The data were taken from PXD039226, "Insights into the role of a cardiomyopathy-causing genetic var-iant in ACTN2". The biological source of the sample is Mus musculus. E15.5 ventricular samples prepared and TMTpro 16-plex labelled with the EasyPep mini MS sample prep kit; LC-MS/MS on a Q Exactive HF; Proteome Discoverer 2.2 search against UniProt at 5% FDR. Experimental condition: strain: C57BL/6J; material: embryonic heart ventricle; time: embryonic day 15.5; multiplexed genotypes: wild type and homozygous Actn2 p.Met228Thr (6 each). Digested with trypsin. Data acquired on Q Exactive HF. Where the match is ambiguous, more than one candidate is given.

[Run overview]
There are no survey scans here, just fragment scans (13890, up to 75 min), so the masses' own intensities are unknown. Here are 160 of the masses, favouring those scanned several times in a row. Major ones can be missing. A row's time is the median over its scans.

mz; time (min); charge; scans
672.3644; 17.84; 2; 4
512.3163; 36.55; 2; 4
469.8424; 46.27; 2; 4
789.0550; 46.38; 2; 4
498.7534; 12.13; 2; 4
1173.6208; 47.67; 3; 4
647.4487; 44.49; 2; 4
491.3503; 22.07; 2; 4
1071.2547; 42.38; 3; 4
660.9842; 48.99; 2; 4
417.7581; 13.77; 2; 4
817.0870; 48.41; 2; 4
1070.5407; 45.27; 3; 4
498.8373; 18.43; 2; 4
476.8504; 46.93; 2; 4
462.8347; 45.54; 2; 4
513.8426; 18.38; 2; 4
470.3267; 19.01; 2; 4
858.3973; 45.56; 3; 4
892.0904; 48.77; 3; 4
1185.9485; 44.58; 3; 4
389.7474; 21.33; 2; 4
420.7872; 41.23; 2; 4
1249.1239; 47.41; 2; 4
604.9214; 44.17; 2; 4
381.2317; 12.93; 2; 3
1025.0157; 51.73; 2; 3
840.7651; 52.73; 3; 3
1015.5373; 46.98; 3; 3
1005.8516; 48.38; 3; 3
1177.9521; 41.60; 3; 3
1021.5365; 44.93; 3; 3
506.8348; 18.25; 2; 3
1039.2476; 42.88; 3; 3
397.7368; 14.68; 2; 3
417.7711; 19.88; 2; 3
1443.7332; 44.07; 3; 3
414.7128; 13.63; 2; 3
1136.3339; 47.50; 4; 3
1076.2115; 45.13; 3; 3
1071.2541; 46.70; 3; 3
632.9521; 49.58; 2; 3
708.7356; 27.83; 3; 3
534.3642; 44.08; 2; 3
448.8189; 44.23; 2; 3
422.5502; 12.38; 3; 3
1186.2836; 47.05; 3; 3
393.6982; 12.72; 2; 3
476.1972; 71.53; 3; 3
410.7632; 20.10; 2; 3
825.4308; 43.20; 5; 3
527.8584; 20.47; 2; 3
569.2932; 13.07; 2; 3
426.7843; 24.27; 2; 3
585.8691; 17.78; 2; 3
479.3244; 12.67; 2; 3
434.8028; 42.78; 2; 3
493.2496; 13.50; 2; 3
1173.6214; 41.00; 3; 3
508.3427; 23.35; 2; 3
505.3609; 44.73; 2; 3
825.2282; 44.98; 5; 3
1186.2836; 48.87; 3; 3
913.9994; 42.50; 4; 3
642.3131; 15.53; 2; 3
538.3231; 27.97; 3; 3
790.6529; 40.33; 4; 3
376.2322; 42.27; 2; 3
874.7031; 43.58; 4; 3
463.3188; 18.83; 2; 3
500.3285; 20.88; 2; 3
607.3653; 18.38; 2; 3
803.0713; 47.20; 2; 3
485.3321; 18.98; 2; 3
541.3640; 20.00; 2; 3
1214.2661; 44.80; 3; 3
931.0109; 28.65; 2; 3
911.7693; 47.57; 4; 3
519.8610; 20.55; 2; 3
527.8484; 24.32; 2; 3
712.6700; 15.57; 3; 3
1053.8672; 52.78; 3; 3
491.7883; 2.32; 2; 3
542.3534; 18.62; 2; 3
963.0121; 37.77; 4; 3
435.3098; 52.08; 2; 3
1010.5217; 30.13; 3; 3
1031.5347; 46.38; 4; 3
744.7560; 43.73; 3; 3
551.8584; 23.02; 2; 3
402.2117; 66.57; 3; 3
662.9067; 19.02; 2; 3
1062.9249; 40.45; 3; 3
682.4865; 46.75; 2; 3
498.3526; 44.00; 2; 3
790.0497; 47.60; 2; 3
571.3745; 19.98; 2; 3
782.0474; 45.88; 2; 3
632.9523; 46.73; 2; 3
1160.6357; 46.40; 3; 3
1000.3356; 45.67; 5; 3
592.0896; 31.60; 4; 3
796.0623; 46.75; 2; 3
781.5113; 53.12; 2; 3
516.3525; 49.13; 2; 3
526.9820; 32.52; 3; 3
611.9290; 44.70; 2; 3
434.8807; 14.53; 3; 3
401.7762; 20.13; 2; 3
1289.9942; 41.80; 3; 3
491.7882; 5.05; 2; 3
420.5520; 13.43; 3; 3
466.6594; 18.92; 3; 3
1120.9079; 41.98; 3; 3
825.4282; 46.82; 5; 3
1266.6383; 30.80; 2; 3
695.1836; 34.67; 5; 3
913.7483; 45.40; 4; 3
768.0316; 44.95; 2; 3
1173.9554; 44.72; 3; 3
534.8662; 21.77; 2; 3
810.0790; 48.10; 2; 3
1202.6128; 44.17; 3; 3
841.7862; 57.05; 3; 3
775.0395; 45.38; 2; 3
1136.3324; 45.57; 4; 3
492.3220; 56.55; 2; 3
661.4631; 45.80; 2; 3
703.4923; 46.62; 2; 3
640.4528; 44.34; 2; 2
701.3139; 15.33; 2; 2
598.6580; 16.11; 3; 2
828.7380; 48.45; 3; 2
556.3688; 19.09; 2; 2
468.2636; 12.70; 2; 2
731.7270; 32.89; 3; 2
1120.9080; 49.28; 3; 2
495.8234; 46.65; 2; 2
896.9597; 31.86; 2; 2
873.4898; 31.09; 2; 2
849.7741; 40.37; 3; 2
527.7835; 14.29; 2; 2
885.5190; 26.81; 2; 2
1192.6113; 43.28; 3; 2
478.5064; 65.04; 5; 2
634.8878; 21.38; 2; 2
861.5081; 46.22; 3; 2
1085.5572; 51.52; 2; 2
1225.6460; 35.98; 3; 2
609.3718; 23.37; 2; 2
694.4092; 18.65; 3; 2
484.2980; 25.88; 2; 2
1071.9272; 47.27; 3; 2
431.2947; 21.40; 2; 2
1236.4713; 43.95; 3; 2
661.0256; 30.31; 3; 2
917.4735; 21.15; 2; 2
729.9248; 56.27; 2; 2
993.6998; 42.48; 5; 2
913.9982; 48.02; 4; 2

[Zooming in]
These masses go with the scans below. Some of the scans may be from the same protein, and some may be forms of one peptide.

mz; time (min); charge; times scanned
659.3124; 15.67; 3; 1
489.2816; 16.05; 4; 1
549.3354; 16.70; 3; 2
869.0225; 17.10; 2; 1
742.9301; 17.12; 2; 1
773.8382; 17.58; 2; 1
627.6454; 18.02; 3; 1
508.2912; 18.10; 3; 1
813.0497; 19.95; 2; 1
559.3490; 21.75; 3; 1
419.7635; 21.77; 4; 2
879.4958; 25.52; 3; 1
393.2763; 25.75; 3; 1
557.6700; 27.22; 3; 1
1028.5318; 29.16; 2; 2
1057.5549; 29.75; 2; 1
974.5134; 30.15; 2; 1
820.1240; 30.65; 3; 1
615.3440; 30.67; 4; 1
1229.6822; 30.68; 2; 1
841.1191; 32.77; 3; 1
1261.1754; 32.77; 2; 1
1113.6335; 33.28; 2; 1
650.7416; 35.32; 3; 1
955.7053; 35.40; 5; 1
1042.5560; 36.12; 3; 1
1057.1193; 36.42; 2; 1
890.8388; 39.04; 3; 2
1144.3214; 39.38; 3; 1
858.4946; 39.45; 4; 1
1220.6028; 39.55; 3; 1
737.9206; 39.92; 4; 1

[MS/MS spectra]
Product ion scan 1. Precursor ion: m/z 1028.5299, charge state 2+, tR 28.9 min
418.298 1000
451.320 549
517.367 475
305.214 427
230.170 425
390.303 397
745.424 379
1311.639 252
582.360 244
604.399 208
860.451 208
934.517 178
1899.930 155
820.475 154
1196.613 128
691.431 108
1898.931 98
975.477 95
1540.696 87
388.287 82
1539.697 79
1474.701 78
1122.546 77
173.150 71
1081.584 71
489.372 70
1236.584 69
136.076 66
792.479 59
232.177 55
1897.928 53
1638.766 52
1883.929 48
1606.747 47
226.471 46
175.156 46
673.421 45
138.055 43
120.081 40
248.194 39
Candidate sequences: {"[TMTpro]-LVSSENFDDYMK[TMTpro]": "99%"}
Protein: Fatty acid-binding protein, adipocyte (Fabp4, P04117)
Ion assignments:
m/z 451.320: y1
m/z 582.360: y2
m/z 745.424: y3
m/z 860.451: y4
m/z 975.477: y5
m/z 1122.546: y6
m/z 1236.584: y7
m/z 1539.697: y10
m/z 1638.766: y11
m/z 418.298: b1
m/z 517.367: b2
m/z 604.399: b3
m/z 691.431: b4
m/z 820.475: b5
m/z 934.517: b6
m/z 1081.584: b7
m/z 1196.613: b8
m/z 1311.639: b9
m/z 1474.701: b10
m/z 673.421: b4-H2O
m/z 390.303: a1
m/z 489.372: a2
m/z 792.479: a5
m/z 120.081: F immonium
m/z 136.076: Y immonium
m/z 305.214: cleaved tag
m/z 1540.696: y10+i

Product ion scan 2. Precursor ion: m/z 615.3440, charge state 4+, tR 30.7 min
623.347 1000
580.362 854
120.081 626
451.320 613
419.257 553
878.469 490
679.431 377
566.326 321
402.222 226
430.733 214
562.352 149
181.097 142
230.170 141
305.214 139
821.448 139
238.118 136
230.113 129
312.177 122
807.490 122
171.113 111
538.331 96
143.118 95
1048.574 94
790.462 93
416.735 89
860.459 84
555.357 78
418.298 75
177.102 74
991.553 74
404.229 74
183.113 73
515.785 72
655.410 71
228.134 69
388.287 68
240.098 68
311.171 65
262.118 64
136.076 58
Candidate sequences: {"[TMTpro]-NFGPTGIGFGGLTQQVEK[TMTpro]": "99%"}
Protein: Cysteine and glycine-rich protein 3 (Csrp3, P50462)
Ion assignments:
m/z 451.320: y1
m/z 580.362: y2
m/z 679.431: y3
m/z 807.490: y4
m/z 419.257: b1
m/z 566.326: b2
m/z 623.347: b3
m/z 821.448: b5
m/z 878.469: b6
m/z 991.553: b7
m/z 1048.574: b8
m/z 562.352: y2-H2O
m/z 790.462: y4-NH3
m/z 860.459: b6-H2O
m/z 538.331: a2
m/z 143.118: int. GI-CO
m/z 171.113: int. GI
m/z 228.134: int. QV
m/z 230.113: int. TQ
m/z 262.118: int. GFG
m/z 120.081: F immonium
m/z 305.214: cleaved tag

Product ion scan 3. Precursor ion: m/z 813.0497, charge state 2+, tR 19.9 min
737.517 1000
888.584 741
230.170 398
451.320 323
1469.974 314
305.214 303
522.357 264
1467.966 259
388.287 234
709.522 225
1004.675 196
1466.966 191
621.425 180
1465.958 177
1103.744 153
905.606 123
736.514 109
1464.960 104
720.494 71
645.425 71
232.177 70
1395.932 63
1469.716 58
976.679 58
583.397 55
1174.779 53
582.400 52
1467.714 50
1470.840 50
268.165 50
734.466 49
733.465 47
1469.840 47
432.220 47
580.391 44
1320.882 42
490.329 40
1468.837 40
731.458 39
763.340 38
Candidate sequences: {"[TMTpro]-K[TMTpro]PAVVAK[TMTpro]": "99%"}
Protein: Elongation factor 1-beta (Eef1b, O70251)
Ion assignments:
m/z 451.320: y1
m/z 522.357: y2
m/z 621.425: y3
m/z 720.494: y4
m/z 888.584: y6
m/z 737.517: b1
m/z 905.606: b3
m/z 1004.675: b4
m/z 1103.744: b5
m/z 1174.779: b6
m/z 709.522: a1
m/z 976.679: a4
m/z 268.165: int. PAV
m/z 305.214: cleaved tag

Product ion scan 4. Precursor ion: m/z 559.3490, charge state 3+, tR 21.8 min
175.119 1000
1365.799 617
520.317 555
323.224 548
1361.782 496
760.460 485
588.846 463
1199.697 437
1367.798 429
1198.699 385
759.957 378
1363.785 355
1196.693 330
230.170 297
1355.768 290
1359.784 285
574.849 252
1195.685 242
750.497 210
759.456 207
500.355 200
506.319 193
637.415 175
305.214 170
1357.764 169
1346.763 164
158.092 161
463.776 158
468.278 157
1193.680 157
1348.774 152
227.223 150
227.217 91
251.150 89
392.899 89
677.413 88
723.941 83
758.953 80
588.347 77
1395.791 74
Candidate sequences: {"[TMTpro]-VHSQVAIVSK[TMTpro]": "60%", "something else": "40%"}
Protein: ENH isoform 1e (Pdlim5, D9J302), if the peptide is right
Ion assignments:
m/z 637.415: y3
m/z 750.497: y4
m/z 463.776: b6(2+)
m/z 520.317: b7(2+)
m/z 305.214: cleaved tag

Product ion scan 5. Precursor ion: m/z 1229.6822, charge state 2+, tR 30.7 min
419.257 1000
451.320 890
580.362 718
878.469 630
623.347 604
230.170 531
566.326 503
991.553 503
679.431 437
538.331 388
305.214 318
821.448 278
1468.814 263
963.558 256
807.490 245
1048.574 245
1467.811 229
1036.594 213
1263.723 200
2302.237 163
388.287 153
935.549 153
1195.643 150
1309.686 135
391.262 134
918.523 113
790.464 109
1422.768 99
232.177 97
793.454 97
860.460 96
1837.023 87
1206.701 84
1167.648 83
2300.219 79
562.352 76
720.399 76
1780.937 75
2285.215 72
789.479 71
The same neutral mass as scan 2, at another charge and at about the same time. Recurring here: scan 2's b5, b6, b7, b8, y1, y2, y3 and y4.
Candidate sequences: {"[TMTpro]-NFGPTGIGFGGLTQQVEK[TMTpro]": "99%"}
Protein: Cysteine and glycine-rich protein 3 (Csrp3, P50462)
Ion assignments:
m/z 451.320: y1
m/z 580.362: y2
m/z 679.431: y3
m/z 807.490: y4
m/z 935.549: y5
m/z 1036.594: y6
m/z 1206.701: y8
m/z 1263.723: y9
m/z 1467.811: y11
m/z 419.257: b1
m/z 566.326: b2
m/z 623.347: b3
m/z 720.399: b4
m/z 821.448: b5
m/z 878.469: b6
m/z 991.553: b7
m/z 1048.574: b8
m/z 1195.643: b9
m/z 1309.686: b11
m/z 1422.768: b12
m/z 562.352: y2-H2O
m/z 789.479: y4-H2O
m/z 790.464: y4-NH3
m/z 860.460: b6-H2O
m/z 391.262: a1
m/z 538.331: a2
m/z 793.454: a5
m/z 963.558: a7
m/z 1167.648: a9
m/z 305.214: cleaved tag
m/z 1468.814: y11+i

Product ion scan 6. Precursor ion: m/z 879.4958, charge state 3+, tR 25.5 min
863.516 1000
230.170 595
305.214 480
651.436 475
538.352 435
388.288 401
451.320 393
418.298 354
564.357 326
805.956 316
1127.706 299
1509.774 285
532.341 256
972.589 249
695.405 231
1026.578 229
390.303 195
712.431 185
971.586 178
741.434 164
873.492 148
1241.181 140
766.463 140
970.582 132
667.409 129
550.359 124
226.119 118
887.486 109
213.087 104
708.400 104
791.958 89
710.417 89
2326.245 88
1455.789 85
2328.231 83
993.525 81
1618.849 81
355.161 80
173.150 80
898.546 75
Candidate sequences: {"[TMTpro]-LNYK[TMTpro]PQEEYPDLSK[TMTpro]": "99%"}
Protein: Creatine kinase M-type (Ckm, P07310)
Ion assignments:
m/z 451.320: y1
m/z 538.352: y2
m/z 651.436: y3
m/z 766.463: y4
m/z 863.516: y5
m/z 1026.578: y6
m/z 1509.774: y10
m/z 418.298: b1
m/z 532.341: b2
m/z 695.405: b3
m/z 1127.706: b4
m/z 564.357: b4(2+)
m/z 741.434: b7(2+)
m/z 805.956: b8(2+)
m/z 887.486: b9(2+)
m/z 993.525: b11(2+)
m/z 390.303: a1
m/z 667.409: a3
m/z 873.492: precursor-H2O(3+)
m/z 213.087: int. PD
m/z 226.119: int. PQ
m/z 355.161: int. PQE
m/z 710.417: int. NYK[TMTpro]
m/z 305.214: cleaved tag

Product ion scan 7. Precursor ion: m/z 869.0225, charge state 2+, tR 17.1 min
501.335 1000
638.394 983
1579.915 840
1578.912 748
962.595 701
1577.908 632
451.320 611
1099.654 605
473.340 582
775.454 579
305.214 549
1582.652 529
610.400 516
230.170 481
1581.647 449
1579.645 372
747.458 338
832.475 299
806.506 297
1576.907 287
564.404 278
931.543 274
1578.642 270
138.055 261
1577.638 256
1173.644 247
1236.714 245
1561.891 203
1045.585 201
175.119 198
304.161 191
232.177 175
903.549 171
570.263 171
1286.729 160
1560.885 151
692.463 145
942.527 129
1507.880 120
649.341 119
Candidate sequences: {"[TMTpro]-PVHHGVNQLK[TMTpro]": "99%"}
Protein: Large ribosomal subunit protein eL15 (Rpl15, Q9CZM2)
Ion assignments:
m/z 451.320: y1
m/z 564.404: y2
m/z 692.463: y3
m/z 806.506: y4
m/z 962.595: y6
m/z 1099.654: y7
m/z 1236.714: y8
m/z 501.335: b2
m/z 638.394: b3
m/z 775.454: b4
m/z 832.475: b5
m/z 931.543: b6
m/z 1045.585: b7
m/z 1173.644: b8
m/z 1286.729: b9
m/z 473.340: a2
m/z 610.400: a3
m/z 747.458: a4
m/z 903.549: a6
m/z 305.214: cleaved tag

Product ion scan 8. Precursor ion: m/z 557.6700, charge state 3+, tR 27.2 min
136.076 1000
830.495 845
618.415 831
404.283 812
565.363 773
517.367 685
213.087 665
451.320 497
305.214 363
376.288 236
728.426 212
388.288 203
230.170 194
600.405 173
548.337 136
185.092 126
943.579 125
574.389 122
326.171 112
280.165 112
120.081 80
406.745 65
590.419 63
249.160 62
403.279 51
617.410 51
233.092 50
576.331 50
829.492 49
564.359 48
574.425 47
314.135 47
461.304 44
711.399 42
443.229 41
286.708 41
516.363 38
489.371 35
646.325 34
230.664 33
Candidate sequences: {"[TMTpro]-VLTPDLYNK[TMTpro]": "99%"}
Protein: Creatine kinase M-type (Ckm, P07310)
Ion assignments:
m/z 451.320: y1
m/z 565.363: y2
m/z 728.426: y3
m/z 404.283: b1
m/z 517.367: b2
m/z 618.415: b3
m/z 830.495: b5
m/z 943.579: b6
m/z 548.337: y2-NH3
m/z 711.399: y3-NH3
m/z 600.405: b3-H2O
m/z 376.288: a1
m/z 489.371: a2
m/z 590.419: a3
m/z 185.092: int. PD-CO
m/z 213.087: int. PD
m/z 314.135: int. TPD
m/z 326.171: int. PDL
m/z 136.076: Y immonium
m/z 305.214: cleaved tag

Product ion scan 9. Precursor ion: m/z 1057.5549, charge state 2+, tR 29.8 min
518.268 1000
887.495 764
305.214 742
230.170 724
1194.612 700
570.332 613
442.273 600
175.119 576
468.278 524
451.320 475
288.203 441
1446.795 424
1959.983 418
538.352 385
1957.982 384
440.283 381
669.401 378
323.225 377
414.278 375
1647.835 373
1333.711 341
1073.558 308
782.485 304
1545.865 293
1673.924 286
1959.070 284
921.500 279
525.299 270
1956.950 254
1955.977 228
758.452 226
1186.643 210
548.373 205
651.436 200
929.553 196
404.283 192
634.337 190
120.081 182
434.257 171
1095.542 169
Candidate sequences: none found

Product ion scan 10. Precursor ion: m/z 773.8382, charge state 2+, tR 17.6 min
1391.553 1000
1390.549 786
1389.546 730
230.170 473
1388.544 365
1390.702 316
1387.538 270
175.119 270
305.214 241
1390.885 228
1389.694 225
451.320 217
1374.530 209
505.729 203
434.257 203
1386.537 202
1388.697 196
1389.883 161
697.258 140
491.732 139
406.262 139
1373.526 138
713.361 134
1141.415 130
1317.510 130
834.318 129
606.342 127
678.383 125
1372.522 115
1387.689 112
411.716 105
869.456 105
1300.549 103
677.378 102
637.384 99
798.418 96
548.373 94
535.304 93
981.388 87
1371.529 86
Candidate sequences: {"[TMTpro]-TC[Carbamidomethyl]FHC[Carbamidomethyl]MAC[Carbamidomethyl]R": "90%"}
Protein: Cysteine and glycine-rich protein 3 (Csrp3, P50462)
Ion assignments:
m/z 175.119: y1
m/z 697.258: y5
m/z 834.318: y6
m/z 981.388: y7
m/z 1141.415: y8
m/z 406.262: b1
m/z 713.361: b3
m/z 505.729: b5(2+)
m/z 305.214: cleaved tag

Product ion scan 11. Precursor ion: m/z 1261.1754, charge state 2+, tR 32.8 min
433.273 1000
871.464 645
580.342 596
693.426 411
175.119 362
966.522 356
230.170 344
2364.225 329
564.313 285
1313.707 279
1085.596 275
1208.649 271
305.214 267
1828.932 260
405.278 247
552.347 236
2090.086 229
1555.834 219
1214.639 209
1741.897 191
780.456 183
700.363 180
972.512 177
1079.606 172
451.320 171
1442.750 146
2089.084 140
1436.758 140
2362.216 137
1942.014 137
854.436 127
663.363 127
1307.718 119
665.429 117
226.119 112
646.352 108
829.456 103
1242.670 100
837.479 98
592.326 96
Candidate sequences: {"[TMTpro]-QFLSGELEVELTPQGTLAER": "99%"}
Protein: Succinyl-CoA:3-ketoacid coenzyme A transferase 1, mitochondrial (Oxct1, Q9D0K2)
Ion assignments:
m/z 175.119: y1
m/z 646.352: y6
m/z 871.464: y8
m/z 972.512: y9
m/z 1085.596: y10
m/z 1214.639: y11
m/z 1313.707: y12
m/z 1442.750: y13
m/z 1555.834: y14
m/z 1741.897: y16
m/z 1828.932: y17
m/z 1942.014: y18
m/z 2089.084: y19
m/z 433.273: b1
m/z 580.342: b2
m/z 693.426: b3
m/z 780.456: b4
m/z 837.479: b5
m/z 966.522: b6
m/z 1079.606: b7
m/z 1208.649: b8
m/z 1307.718: b9
m/z 1436.758: b10
m/z 854.436: y8-NH3
m/z 405.278: a1
m/z 552.347: a2
m/z 665.429: a3
m/z 226.119: int. PQ
m/z 305.214: cleaved tag
m/z 2090.086: y19+i

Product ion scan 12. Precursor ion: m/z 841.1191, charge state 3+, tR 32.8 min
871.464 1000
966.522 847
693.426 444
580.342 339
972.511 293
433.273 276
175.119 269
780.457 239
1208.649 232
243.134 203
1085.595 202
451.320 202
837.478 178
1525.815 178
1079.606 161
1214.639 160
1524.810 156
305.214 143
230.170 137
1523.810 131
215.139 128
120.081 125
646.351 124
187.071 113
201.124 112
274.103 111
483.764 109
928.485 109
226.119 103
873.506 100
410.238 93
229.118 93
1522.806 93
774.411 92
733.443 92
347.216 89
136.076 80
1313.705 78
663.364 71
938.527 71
The same neutral mass as scan 11, at another charge and at about the same time. Shared peaks include that scan's b8, y1, y6, y8, y9, y10, y11 and y12.
Candidate sequences: {"[TMTpro]-QFLSGELEVELTPQGTLAER": "99%"}
Protein: Succinyl-CoA:3-ketoacid coenzyme A transferase 1, mitochondrial (Oxct1, Q9D0K2)
Ion assignments:
m/z 175.119: y1
m/z 646.351: y6
m/z 774.411: y7
m/z 871.464: y8
m/z 972.511: y9
m/z 1085.595: y10
m/z 1214.639: y11
m/z 1313.705: y12
m/z 433.273: b1
m/z 580.342: b2
m/z 693.426: b3
m/z 780.457: b4
m/z 837.478: b5
m/z 966.522: b6
m/z 1079.606: b7
m/z 1208.649: b8
m/z 938.527: a6
m/z 187.071: int. GE
m/z 201.124: int. LS
m/z 215.139: int. LT
m/z 226.119: int. PQ
m/z 229.118: int. EV
m/z 243.134: int. EL
m/z 274.103: int. SGE
m/z 120.081: F immonium
m/z 305.214: cleaved tag

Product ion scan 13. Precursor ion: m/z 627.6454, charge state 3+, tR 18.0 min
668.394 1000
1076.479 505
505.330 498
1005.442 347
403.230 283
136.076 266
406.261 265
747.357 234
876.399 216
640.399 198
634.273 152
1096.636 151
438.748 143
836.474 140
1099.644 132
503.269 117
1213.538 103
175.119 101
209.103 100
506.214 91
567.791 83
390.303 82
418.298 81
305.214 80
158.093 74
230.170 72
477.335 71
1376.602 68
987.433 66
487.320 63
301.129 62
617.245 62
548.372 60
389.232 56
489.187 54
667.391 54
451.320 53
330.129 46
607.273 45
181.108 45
Candidate sequences: {"[TMTpro]-TVYHAEEIQC[Carbamidomethyl]NGR": "99%"}
Protein: Cysteine and glycine-rich protein 3 (Csrp3, P50462)
Ion assignments:
m/z 175.119: y1
m/z 506.214: y4
m/z 634.273: y5
m/z 747.357: y6
m/z 876.399: y7
m/z 1005.442: y8
m/z 1076.479: y9
m/z 1213.538: y10
m/z 607.273: y10(2+)
m/z 1376.602: y11
m/z 406.261: b1
m/z 505.330: b2
m/z 668.394: b3
m/z 403.230: b4(2+)
m/z 438.748: b5(2+)
m/z 503.269: b6(2+)
m/z 567.791: b7(2+)
m/z 158.093: y1-NH3
m/z 489.187: y4-NH3
m/z 617.245: y5-NH3
m/z 987.433: y8-H2O
m/z 487.320: b2-H2O
m/z 477.335: a2
m/z 640.399: a3
m/z 181.108: int. HA-CO
m/z 209.103: int. HA
m/z 301.129: int. YH
m/z 330.129: int. AEE
m/z 136.076: Y immonium
m/z 305.214: cleaved tag

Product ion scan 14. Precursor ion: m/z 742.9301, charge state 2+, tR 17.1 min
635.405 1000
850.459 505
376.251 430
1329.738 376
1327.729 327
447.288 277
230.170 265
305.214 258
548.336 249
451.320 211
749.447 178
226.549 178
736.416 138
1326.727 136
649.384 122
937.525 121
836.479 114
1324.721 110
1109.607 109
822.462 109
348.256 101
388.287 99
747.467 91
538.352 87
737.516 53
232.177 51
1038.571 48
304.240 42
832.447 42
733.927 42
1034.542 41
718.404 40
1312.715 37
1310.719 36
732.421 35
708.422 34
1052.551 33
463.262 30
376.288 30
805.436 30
Candidate sequences: {"[TMTpro]-AATTSNPSK[TMTpro]": "99%"}
Protein: Cysteine and glycine-rich protein 3 (Csrp3, P50462)
Ion assignments:
m/z 451.320: y1
m/z 538.352: y2
m/z 635.405: y3
m/z 749.447: y4
m/z 836.479: y5
m/z 937.525: y6
m/z 1038.571: y7
m/z 1109.607: y8
m/z 376.251: b1
m/z 447.288: b2
m/z 548.336: b3
m/z 649.384: b4
m/z 736.416: b5
m/z 850.459: b6
m/z 1034.542: b8
m/z 732.421: y4-NH3
m/z 718.404: b5-H2O
m/z 832.447: b6-H2O
m/z 348.256: a1
m/z 708.422: a5
m/z 822.462: a6
m/z 733.927: precursor-H2O(2+)
m/z 305.214: cleaved tag

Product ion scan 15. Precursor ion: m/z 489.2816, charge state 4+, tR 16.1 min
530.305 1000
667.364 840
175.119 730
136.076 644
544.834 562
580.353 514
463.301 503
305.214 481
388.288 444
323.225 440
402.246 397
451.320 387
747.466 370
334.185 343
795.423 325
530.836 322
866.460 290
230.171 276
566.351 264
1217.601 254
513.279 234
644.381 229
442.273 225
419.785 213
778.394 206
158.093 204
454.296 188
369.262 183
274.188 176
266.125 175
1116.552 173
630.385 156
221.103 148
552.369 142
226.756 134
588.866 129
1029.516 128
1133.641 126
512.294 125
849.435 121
Candidate sequences: {"[TMTpro]-K[TMTpro]TSYAQHQQVR": "99%"}
Protein: Small ribosomal subunit protein eS1 (Rps3a, P97351)
Ion assignments:
m/z 175.119: y1
m/z 274.188: y2
m/z 402.246: y3
m/z 530.305: y4
m/z 667.364: y5
m/z 334.185: y5(2+)
m/z 795.423: y6
m/z 866.460: y7
m/z 1029.516: y8
m/z 1116.552: y9
m/z 1217.601: y10
m/z 369.262: b1(2+)
m/z 419.785: b2(2+)
m/z 463.301: b3(2+)
m/z 544.834: b4(2+)
m/z 580.353: b5(2+)
m/z 644.381: b6(2+)
m/z 158.093: y1-NH3
m/z 512.294: y4-H2O
m/z 513.279: y4-NH3
m/z 778.394: y6-NH3
m/z 849.435: y7-NH3
m/z 454.296: b3-H2O(2+)
m/z 266.125: int. QH
m/z 136.076: Y immonium
m/z 305.214: cleaved tag

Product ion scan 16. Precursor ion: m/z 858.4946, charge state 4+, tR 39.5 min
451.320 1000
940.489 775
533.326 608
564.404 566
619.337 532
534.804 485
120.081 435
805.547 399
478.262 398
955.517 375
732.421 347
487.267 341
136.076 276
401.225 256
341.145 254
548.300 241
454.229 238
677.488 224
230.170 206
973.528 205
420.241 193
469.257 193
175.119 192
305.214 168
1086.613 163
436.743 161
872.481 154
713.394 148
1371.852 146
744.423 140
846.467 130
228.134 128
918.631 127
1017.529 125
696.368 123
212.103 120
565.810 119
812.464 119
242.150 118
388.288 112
Candidate sequences: {"[TMTpro]-DIPNGATLLVGGFGLC[Carbamidomethyl]GIPENLIGALLK[TMTpro]": "90%"}
Protein: Succinyl-CoA:3-ketoacid coenzyme A transferase 1, mitochondrial (Oxct1, Q9D0K2)
Ion assignments:
m/z 451.320: y1
m/z 564.404: y2
m/z 677.488: y3
m/z 805.547: y5
m/z 918.631: y6
m/z 1371.852: y10
m/z 420.241: b1
m/z 533.326: b2
m/z 744.423: b4
m/z 872.481: b6
m/z 973.528: b7
m/z 1086.613: b8
m/z 955.517: b7-H2O
m/z 212.103: int. PN
m/z 228.134: int. NL
m/z 242.150: int. IGA
m/z 341.145: int. PEN
m/z 454.229: int. IPEN
m/z 120.081: F immonium
m/z 305.214: cleaved tag

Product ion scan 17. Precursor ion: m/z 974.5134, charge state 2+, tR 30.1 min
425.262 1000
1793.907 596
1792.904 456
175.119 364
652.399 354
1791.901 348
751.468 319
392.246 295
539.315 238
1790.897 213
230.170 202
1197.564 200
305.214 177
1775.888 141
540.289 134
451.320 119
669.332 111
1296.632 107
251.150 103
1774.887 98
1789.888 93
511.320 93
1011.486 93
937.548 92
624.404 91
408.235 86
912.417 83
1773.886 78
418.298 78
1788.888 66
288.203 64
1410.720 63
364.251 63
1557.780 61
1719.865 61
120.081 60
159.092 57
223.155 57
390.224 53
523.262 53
Candidate sequences: {"[TMTpro]-SFLVWVNEEDHLR": "99%"}
Protein: Creatine kinase M-type (Ckm, P07310)
Ion assignments:
m/z 175.119: y1
m/z 288.203: y2
m/z 425.262: y3
m/z 540.289: y4
m/z 669.332: y5
m/z 912.417: y7
m/z 1011.486: y8
m/z 1197.564: y9
m/z 1296.632: y10
m/z 392.246: b1
m/z 539.315: b2
m/z 652.399: b3
m/z 751.468: b4
m/z 937.548: b5
m/z 408.235: y3-NH3
m/z 523.262: y4-NH3
m/z 364.251: a1
m/z 511.320: a2
m/z 624.404: a3
m/z 223.155: int. HL-CO
m/z 251.150: int. HL
m/z 120.081: F immonium
m/z 159.092: W immonium
m/z 305.214: cleaved tag

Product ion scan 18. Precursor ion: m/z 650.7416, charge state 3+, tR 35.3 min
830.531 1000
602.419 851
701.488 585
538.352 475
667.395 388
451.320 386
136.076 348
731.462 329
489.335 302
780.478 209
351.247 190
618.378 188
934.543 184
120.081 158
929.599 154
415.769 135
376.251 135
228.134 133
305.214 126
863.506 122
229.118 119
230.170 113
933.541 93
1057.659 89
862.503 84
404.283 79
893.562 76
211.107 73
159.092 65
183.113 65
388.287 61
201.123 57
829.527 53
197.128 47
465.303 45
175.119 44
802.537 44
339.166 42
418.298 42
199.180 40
Candidate sequences: {"[TMTpro]-ALLVEVQLLESK[TMTpro]": "99%"}
Protein: 26S proteasome non-ATPase regulatory subunit 11 (Psmd11, Q8BG32)
Ion assignments:
m/z 451.320: y1
m/z 538.352: y2
m/z 667.395: y3
m/z 780.478: y4
m/z 893.562: y5
m/z 376.251: b1
m/z 489.335: b2
m/z 602.419: b3
m/z 701.488: b4
m/z 830.531: b5
m/z 929.599: b6
m/z 1057.659: b7
m/z 802.537: a5
m/z 201.123: int. VE-CO
m/z 211.107: int. VE-H2O
m/z 228.134: int. VQ
m/z 229.118: int. VE
m/z 305.214: cleaved tag

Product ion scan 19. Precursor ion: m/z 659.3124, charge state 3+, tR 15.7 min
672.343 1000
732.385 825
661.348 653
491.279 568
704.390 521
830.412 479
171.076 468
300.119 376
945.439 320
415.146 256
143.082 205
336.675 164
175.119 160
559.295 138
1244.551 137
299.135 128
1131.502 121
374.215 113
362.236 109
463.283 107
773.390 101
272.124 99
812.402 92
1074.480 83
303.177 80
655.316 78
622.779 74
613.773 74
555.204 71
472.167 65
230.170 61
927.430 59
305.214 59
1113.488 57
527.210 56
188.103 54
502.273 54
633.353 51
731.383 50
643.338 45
Candidate sequences: not identified

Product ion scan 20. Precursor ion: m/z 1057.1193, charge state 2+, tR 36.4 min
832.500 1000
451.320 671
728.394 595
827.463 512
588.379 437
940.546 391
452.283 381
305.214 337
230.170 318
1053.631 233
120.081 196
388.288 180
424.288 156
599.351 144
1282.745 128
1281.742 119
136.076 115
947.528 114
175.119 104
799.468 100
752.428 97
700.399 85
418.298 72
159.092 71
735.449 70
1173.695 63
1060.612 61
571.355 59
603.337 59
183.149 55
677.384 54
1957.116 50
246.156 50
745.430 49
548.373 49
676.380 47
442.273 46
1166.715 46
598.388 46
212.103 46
Candidate sequences: {"[TMTpro]-FFEVILIDPFHK[TMTpro]": "99%"}
Protein: Large ribosomal subunit protein eL15 (Rpl15, Q9CZM2)
Ion assignments:
m/z 451.320: y1
m/z 588.379: y2
m/z 735.449: y3
m/z 832.500: y4
m/z 947.528: y5
m/z 1060.612: y6
m/z 1173.695: y7
m/z 452.283: b1
m/z 599.351: b2
m/z 728.394: b3
m/z 827.463: b4
m/z 940.546: b5
m/z 1053.631: b6
m/z 1166.715: b7
m/z 1281.742: b8
m/z 424.288: a1
m/z 571.355: a2
m/z 700.399: a3
m/z 799.468: a4
m/z 120.081: F immonium
m/z 305.214: cleaved tag
m/z 1282.745: b8+i

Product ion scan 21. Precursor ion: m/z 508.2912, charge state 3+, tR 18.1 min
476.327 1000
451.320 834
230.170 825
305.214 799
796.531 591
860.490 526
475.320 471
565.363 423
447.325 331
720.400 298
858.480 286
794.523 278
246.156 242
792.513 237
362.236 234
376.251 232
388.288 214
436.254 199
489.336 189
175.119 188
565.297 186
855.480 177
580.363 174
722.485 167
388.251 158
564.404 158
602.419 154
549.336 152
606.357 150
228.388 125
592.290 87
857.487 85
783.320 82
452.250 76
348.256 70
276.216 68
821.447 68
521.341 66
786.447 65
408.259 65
Candidate sequences: {"[TMTpro]-PFGNTHNK[TMTpro]": "99%"}
Protein: Creatine kinase M-type (Ckm, P07310)
Ion assignments:
m/z 451.320: y1
m/z 565.363: y2
m/z 549.336: b2
m/z 606.357: b3
m/z 720.400: b4
m/z 821.447: b5
m/z 786.447: y4-NH3
m/z 521.341: a2
m/z 305.214: cleaved tag

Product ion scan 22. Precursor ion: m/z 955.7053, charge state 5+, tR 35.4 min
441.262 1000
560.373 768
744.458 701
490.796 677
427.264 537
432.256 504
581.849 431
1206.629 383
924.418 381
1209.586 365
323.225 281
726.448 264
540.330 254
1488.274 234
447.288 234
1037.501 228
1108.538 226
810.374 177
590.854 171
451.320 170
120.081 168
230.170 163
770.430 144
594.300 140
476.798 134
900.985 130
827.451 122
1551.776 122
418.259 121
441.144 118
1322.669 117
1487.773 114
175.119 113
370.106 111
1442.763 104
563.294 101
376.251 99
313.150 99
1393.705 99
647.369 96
Candidate sequences: unknown

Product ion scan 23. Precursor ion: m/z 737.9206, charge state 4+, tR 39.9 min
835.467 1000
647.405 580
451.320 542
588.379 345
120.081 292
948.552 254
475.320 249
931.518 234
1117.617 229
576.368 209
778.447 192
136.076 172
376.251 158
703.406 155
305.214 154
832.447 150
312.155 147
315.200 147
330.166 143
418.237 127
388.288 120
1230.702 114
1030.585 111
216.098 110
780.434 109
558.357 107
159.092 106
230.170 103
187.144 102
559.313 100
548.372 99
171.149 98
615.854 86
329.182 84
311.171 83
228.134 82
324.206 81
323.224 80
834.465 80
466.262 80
Candidate sequences: {"[TMTpro]-AVTAMGILNTIDTLLSVVEDHK[TMTpro]": "99%"}
Protein: Importin-7 (Ipo7, Q9EPL8)
Ion assignments:
m/z 451.320: y1
m/z 588.379: y2
m/z 703.406: y3
m/z 832.447: y4
m/z 931.518: y5
m/z 466.262: y5(2+)
m/z 1030.585: y6
m/z 1117.617: y7
m/z 559.313: y7(2+)
m/z 1230.702: y8
m/z 615.854: y8(2+)
m/z 780.434: y11(2+)
m/z 376.251: b1
m/z 475.320: b2
m/z 576.368: b3
m/z 647.405: b4
m/z 778.447: b5
m/z 835.467: b6
m/z 948.552: b7
m/z 558.357: b3-H2O
m/z 548.372: a3
m/z 216.098: int. NT
m/z 228.134: int. LN
m/z 311.171: int. LNT-H2O
m/z 312.155: int. TID-H2O
m/z 329.182: int. LNT
m/z 330.166: int. TID
m/z 305.214: cleaved tag

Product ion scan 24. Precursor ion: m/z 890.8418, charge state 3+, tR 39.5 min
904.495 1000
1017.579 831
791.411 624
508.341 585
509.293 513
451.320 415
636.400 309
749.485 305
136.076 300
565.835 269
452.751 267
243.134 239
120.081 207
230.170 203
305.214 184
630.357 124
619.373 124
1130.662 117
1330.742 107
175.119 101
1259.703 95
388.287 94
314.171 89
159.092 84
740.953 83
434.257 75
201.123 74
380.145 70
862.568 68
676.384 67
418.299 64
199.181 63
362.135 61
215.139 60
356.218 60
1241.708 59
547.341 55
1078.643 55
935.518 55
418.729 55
Candidate sequences: {"[TMTpro]-ELEDLIIEAVYTDIIQGK[TMTpro]": "99%"}
Protein: COP9 signalosome complex subunit 7b (Cops7b, Q8BV13)
Ion assignments:
m/z 451.320: y1
m/z 508.341: y2
m/z 636.400: y3
m/z 749.485: y4
m/z 862.568: y5
m/z 1078.643: y7
m/z 1241.708: y8
m/z 434.257: b1
m/z 547.341: b2
m/z 676.384: b3
m/z 791.411: b4
m/z 904.495: b5
m/z 1017.579: b6
m/z 1130.662: b7
m/z 1259.703: b8
m/z 1330.742: b9
m/z 619.373: y3-NH3
m/z 215.139: int. LE-CO
m/z 243.134: int. LE
m/z 314.171: int. IEA
m/z 356.218: int. IIE
m/z 362.135: int. YTD-H2O
m/z 380.145: int. YTD
m/z 136.076: Y immonium
m/z 305.214: cleaved tag

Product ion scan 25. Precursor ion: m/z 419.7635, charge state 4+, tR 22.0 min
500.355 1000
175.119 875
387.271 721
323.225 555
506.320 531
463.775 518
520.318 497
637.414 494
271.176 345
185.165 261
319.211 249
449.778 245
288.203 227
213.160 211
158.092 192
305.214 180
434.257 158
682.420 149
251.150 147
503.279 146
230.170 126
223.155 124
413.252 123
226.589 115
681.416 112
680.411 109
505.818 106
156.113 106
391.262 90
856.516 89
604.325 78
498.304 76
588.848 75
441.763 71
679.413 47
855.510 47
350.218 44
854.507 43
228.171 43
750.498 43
Candidate sequences: {"[TMTpro]-VHSQVAIVSK[TMTpro]": "90%"}
Protein: ENH isoform 1e (Pdlim5, D9J302)
Ion assignments:
m/z 637.414: y3
m/z 319.211: y3(2+)
m/z 750.498: y4
m/z 271.176: b2(2+)
m/z 855.510: b5
m/z 463.775: b6(2+)
m/z 520.318: b7(2+)
m/z 305.214: cleaved tag

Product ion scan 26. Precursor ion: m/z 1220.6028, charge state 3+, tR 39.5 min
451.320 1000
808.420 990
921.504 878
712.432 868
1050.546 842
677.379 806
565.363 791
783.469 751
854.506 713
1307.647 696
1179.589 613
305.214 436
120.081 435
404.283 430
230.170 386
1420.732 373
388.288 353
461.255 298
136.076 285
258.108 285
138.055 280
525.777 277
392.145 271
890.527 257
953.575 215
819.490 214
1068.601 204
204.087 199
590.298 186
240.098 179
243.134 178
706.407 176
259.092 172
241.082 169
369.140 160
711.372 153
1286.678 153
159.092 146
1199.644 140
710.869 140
Candidate sequences: {"[TMTpro]-VGTDMLEEQITAFEDYVQSMDVAAFNK[TMTpro]": "99%"}
Protein: Elongation factor 1-beta (Eef1b, O70251)
Ion assignments:
m/z 451.320: y1
m/z 565.363: y2
m/z 712.432: y3
m/z 783.469: y4
m/z 854.506: y5
m/z 953.575: y6
m/z 1068.601: y7
m/z 1199.644: y8
m/z 1286.678: y9
m/z 404.283: b1
m/z 677.379: b4
m/z 808.420: b5
m/z 921.504: b6
m/z 1050.546: b7
m/z 1179.589: b8
m/z 1307.647: b9
m/z 1420.732: b10
m/z 240.098: int. EQ-H2O
m/z 241.082: int. EE-H2O
m/z 243.134: int. LE
m/z 258.108: int. EQ
m/z 259.092: int. EE
m/z 392.145: int. FED
m/z 120.081: F immonium
m/z 136.076: Y immonium
m/z 305.214: cleaved tag

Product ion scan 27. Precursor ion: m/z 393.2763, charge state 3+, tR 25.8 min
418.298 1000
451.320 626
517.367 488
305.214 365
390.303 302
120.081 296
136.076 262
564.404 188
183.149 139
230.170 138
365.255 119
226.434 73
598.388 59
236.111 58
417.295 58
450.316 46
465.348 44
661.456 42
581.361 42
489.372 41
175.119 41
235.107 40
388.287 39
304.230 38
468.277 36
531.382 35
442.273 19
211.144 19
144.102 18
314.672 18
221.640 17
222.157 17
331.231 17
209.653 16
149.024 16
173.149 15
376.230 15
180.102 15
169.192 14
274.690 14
Candidate sequences: no reliable match

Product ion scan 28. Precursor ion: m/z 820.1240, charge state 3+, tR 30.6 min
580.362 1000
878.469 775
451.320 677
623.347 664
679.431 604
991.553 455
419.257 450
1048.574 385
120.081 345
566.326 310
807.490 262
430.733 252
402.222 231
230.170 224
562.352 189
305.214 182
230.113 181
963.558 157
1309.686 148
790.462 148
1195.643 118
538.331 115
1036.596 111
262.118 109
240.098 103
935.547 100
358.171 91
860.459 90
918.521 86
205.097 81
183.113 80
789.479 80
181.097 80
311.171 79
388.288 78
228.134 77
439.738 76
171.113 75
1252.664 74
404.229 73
Same neutral mass as scan 5, at another charge and at about the same time. Recurring here: that scan's b9, b11, y1, y2, y3, y4, y5 and y6.
Candidate sequences: {"[TMTpro]-NFGPTGIGFGGLTQQVEK[TMTpro]": "99%"}
Protein: Cysteine and glycine-rich protein 3 (Csrp3, P50462)
Ion assignments:
m/z 451.320: y1
m/z 580.362: y2
m/z 679.431: y3
m/z 807.490: y4
m/z 935.547: y5
m/z 1036.596: y6
m/z 918.521: y15(2+)
m/z 419.257: b1
m/z 566.326: b2
m/z 623.347: b3
m/z 878.469: b6
m/z 991.553: b7
m/z 1048.574: b8
m/z 1195.643: b9
m/z 1252.664: b10
m/z 1309.686: b11
m/z 562.352: y2-H2O
m/z 789.479: y4-H2O
m/z 790.462: y4-NH3
m/z 860.459: b6-H2O
m/z 538.331: a2
m/z 963.558: a7
m/z 171.113: int. GI
m/z 205.097: int. FG
m/z 228.134: int. QV
m/z 230.113: int. TQ
m/z 262.118: int. GFG
m/z 358.171: int. TQQ
m/z 120.081: F immonium
m/z 305.214: cleaved tag

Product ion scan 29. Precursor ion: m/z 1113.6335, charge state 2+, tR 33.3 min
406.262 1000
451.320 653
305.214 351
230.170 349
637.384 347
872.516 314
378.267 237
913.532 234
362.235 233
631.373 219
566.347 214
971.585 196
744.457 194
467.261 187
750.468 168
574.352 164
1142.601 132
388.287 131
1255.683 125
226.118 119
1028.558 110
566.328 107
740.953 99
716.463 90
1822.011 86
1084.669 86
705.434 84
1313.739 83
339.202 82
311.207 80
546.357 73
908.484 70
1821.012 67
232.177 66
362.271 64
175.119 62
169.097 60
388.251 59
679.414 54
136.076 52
Candidate sequences: {"[TMTpro]-TPAGLQVLNDYLADK[TMTpro]": "99%"}
Protein: Elongation factor 1-beta (Eef1b, O70251)
Ion assignments:
m/z 451.320: y1
m/z 566.347: y2
m/z 637.384: y3
m/z 750.468: y4
m/z 913.532: y5
m/z 1028.558: y6
m/z 1142.601: y7
m/z 1255.683: y8
m/z 1821.012: y14
m/z 406.262: b1
m/z 574.352: b3
m/z 631.373: b4
m/z 744.457: b5
m/z 872.516: b6
m/z 971.585: b7
m/z 1084.669: b8
m/z 1313.739: b10
m/z 378.267: a1
m/z 546.357: a3
m/z 716.463: a5
m/z 169.097: int. PA
m/z 226.118: int. PAG
m/z 339.202: int. PAGL
m/z 467.261: int. PAGLQ
m/z 566.328: int. PAGLQV
m/z 136.076: Y immonium
m/z 305.214: cleaved tag
m/z 1822.011: y14+i

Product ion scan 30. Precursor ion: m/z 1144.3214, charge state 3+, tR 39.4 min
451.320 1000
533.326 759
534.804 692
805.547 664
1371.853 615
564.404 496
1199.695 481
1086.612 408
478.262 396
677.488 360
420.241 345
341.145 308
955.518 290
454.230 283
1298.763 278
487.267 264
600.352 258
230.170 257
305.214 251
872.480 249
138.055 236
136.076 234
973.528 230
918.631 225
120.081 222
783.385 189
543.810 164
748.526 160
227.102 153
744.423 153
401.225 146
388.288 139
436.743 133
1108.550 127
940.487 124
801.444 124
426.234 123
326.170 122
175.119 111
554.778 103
The same neutral mass as scan 16, in a different charge state and at about the same time. Shared peaks include scan 16's b7, b8, y1, y2, y3, y5, y6 and y10.
Candidate sequences: {"[TMTpro]-DIPNGATLLVGGFGLC[Carbamidomethyl]GIPENLIGALLK[TMTpro]": "99%"}
Protein: Succinyl-CoA:3-ketoacid coenzyme A transferase 1, mitochondrial (Oxct1, Q9D0K2)
Ion assignments:
m/z 451.320: y1
m/z 564.404: y2
m/z 677.488: y3
m/z 748.526: y4
m/z 805.547: y5
m/z 918.631: y6
m/z 1371.853: y10
m/z 420.241: b1
m/z 533.326: b2
m/z 744.423: b4
m/z 801.444: b5
m/z 872.480: b6
m/z 973.528: b7
m/z 1086.612: b8
m/z 1199.695: b9
m/z 1298.763: b10
m/z 955.518: b7-H2O
m/z 227.102: int. PE
m/z 341.145: int. PEN
m/z 454.230: int. IPEN
m/z 120.081: F immonium
m/z 305.214: cleaved tag

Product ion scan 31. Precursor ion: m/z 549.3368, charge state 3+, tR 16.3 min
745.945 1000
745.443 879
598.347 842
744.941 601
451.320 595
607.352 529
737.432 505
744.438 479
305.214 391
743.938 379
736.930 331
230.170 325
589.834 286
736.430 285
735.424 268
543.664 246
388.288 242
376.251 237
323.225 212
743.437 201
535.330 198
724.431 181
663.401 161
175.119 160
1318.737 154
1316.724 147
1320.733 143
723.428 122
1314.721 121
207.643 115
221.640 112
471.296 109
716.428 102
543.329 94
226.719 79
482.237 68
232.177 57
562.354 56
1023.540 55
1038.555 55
Candidate sequences: {"[TMTpro]-APRPTRPDK[TMTpro]": "90%"}
Protein: Large ribosomal subunit protein eL15 (Rpl15, Q9CZM2)
Ion assignments:
m/z 451.320: y1
m/z 663.401: y3
m/z 376.251: b1
m/z 598.347: b8(2+)
m/z 589.834: b8-NH3(2+)
m/z 543.329: precursor-H2O(3+)
m/z 543.664: precursor-NH3(3+)
m/z 305.214: cleaved tag

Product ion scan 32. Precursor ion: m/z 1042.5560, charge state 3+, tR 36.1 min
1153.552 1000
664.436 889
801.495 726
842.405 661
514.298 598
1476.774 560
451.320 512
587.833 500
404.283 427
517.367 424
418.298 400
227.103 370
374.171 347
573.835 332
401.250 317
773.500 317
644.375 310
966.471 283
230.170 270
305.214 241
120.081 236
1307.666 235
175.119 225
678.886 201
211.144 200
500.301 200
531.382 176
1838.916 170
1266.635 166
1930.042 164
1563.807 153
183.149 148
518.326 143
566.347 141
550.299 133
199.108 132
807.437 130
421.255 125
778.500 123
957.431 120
Candidate sequences: {"[TMTpro]-VIFHPEFLSSTSPLLPVDYEEFVR": "99%"}
Protein: Glycogen [starch] synthase, muscle (Gys1, Q9Z1E4)
Ion assignments:
m/z 175.119: y1
m/z 421.255: y3
m/z 550.299: y4
m/z 842.405: y6
m/z 957.431: y7
m/z 1153.552: y9
m/z 1266.635: y10
m/z 1476.774: y12
m/z 1563.807: y13
m/z 1838.916: y16
m/z 404.283: b1
m/z 517.367: b2
m/z 664.436: b3
m/z 801.495: b4
m/z 401.250: b4(2+)
m/z 514.298: b6(2+)
m/z 587.833: b7(2+)
m/z 644.375: b8(2+)
m/z 678.886: b9-H2O(2+)
m/z 773.500: a4
m/z 183.149: int. PL-CO
m/z 199.108: int. PE-CO
m/z 211.144: int. PL
m/z 227.103: int. PE
m/z 374.171: int. PEF
m/z 120.081: F immonium
m/z 305.214: cleaved tag

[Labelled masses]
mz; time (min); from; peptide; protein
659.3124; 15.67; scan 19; unlabelled; -
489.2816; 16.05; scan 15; [TMTpro]-K[TMTpro]TSYAQHQQVR; Rps3a
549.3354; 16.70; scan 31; [TMTpro]-APRPTRPDK[TMTpro]; Rpl15
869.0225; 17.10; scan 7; [TMTpro]-PVHHGVNQLK[TMTpro]; Rpl15
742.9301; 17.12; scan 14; [TMTpro]-AATTSNPSK[TMTpro]; Csrp3
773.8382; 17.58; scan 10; [TMTpro]-TC[Carbamidomethyl]FHC[Carbamidomethyl]MAC[Carbamidomethyl]R; Csrp3
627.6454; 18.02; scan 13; [TMTpro]-TVYHAEEIQC[Carbamidomethyl]NGR; Csrp3
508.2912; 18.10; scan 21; [TMTpro]-PFGNTHNK[TMTpro]; Ckm
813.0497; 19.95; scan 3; [TMTpro]-K[TMTpro]PAVVAK[TMTpro]; Eef1b
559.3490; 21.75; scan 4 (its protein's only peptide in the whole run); [TMTpro]-VHSQVAIVSK[TMTpro] (uncertain); Pdlim5, if the peptide is right (rests on one peptide)
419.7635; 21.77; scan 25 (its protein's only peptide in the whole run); [TMTpro]-VHSQVAIVSK[TMTpro]; Pdlim5 (rests on one peptide)
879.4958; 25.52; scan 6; [TMTpro]-LNYK[TMTpro]PQEEYPDLSK[TMTpro]; Ckm
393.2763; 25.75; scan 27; unlabelled; -
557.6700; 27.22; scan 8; [TMTpro]-VLTPDLYNK[TMTpro]; Ckm
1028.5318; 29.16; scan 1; [TMTpro]-LVSSENFDDYMK[TMTpro]; Fabp4
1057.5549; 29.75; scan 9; unlabelled; -
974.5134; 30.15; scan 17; [TMTpro]-SFLVWVNEEDHLR; Ckm
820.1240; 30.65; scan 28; [TMTpro]-NFGPTGIGFGGLTQQVEK[TMTpro]; Csrp3
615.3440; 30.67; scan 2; [TMTpro]-NFGPTGIGFGGLTQQVEK[TMTpro]; Csrp3
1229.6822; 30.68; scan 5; [TMTpro]-NFGPTGIGFGGLTQQVEK[TMTpro]; Csrp3
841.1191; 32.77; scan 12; [TMTpro]-QFLSGELEVELTPQGTLAER; Oxct1
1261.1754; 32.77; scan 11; [TMTpro]-QFLSGELEVELTPQGTLAER; Oxct1
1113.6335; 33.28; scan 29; [TMTpro]-TPAGLQVLNDYLADK[TMTpro]; Eef1b
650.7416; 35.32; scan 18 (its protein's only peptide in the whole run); [TMTpro]-ALLVEVQLLESK[TMTpro]; Psmd11 (rests on one peptide)
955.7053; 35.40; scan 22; unlabelled; -
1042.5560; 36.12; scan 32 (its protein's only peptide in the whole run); [TMTpro]-VIFHPEFLSSTSPLLPVDYEEFVR; Gys1 (rests on one peptide)
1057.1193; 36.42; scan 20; [TMTpro]-FFEVILIDPFHK[TMTpro]; Rpl15
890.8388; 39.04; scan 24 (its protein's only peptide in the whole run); [TMTpro]-ELEDLIIEAVYTDIIQGK[TMTpro]; Cops7b (rests on one peptide)
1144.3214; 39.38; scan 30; [TMTpro]-DIPNGATLLVGGFGLC[Carbamidomethyl]GIPENLIGALLK[TMTpro]; Oxct1
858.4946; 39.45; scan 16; [TMTpro]-DIPNGATLLVGGFGLC[Carbamidomethyl]GIPENLIGALLK[TMTpro]; Oxct1
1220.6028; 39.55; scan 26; [TMTpro]-VGTDMLEEQITAFEDYVQSMDVAAFNK[TMTpro]; Eef1b
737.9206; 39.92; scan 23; [TMTpro]-AVTAMGILNTIDTLLSVVEDHK[TMTpro]; Ipo7

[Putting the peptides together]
- Scans 2, 5, 10, 13, 14 and 28: 4 peptides of Cysteine and glycine-rich protein 3 (Csrp3, P50462). These scans cover residues 16-28, 33-41, 101-109 and 175-192 of its 194 residues.
- Scans 3, 26 and 29: 3 peptides of Elongation factor 1-beta (Eef1b, O70251). These scans cover residues 8-22, 133-139 and 198-224 of its 225 residues.
- Scans 6, 8, 17 and 21: 4 peptides of Creatine kinase M-type (Ckm, P07310). These scans cover residues 2-9, 12-25, 33-41 and 224-236 of its 381 residues.
- Scans 7, 20 and 31: 3 peptides of Large ribosomal subunit protein eL15 (Rpl15, Q9CZM2). These scans cover residues 39-47, 84-93 and 129-140 of its 204 residues.
- Scans 11, 12, 16 and 30: 2 peptides of Succinyl-CoA:3-ketoacid coenzyme A transferase 1, mitochondrial (Oxct1, Q9D0K2). These scans cover residues 52-79 and 125-144 of its 520 residues.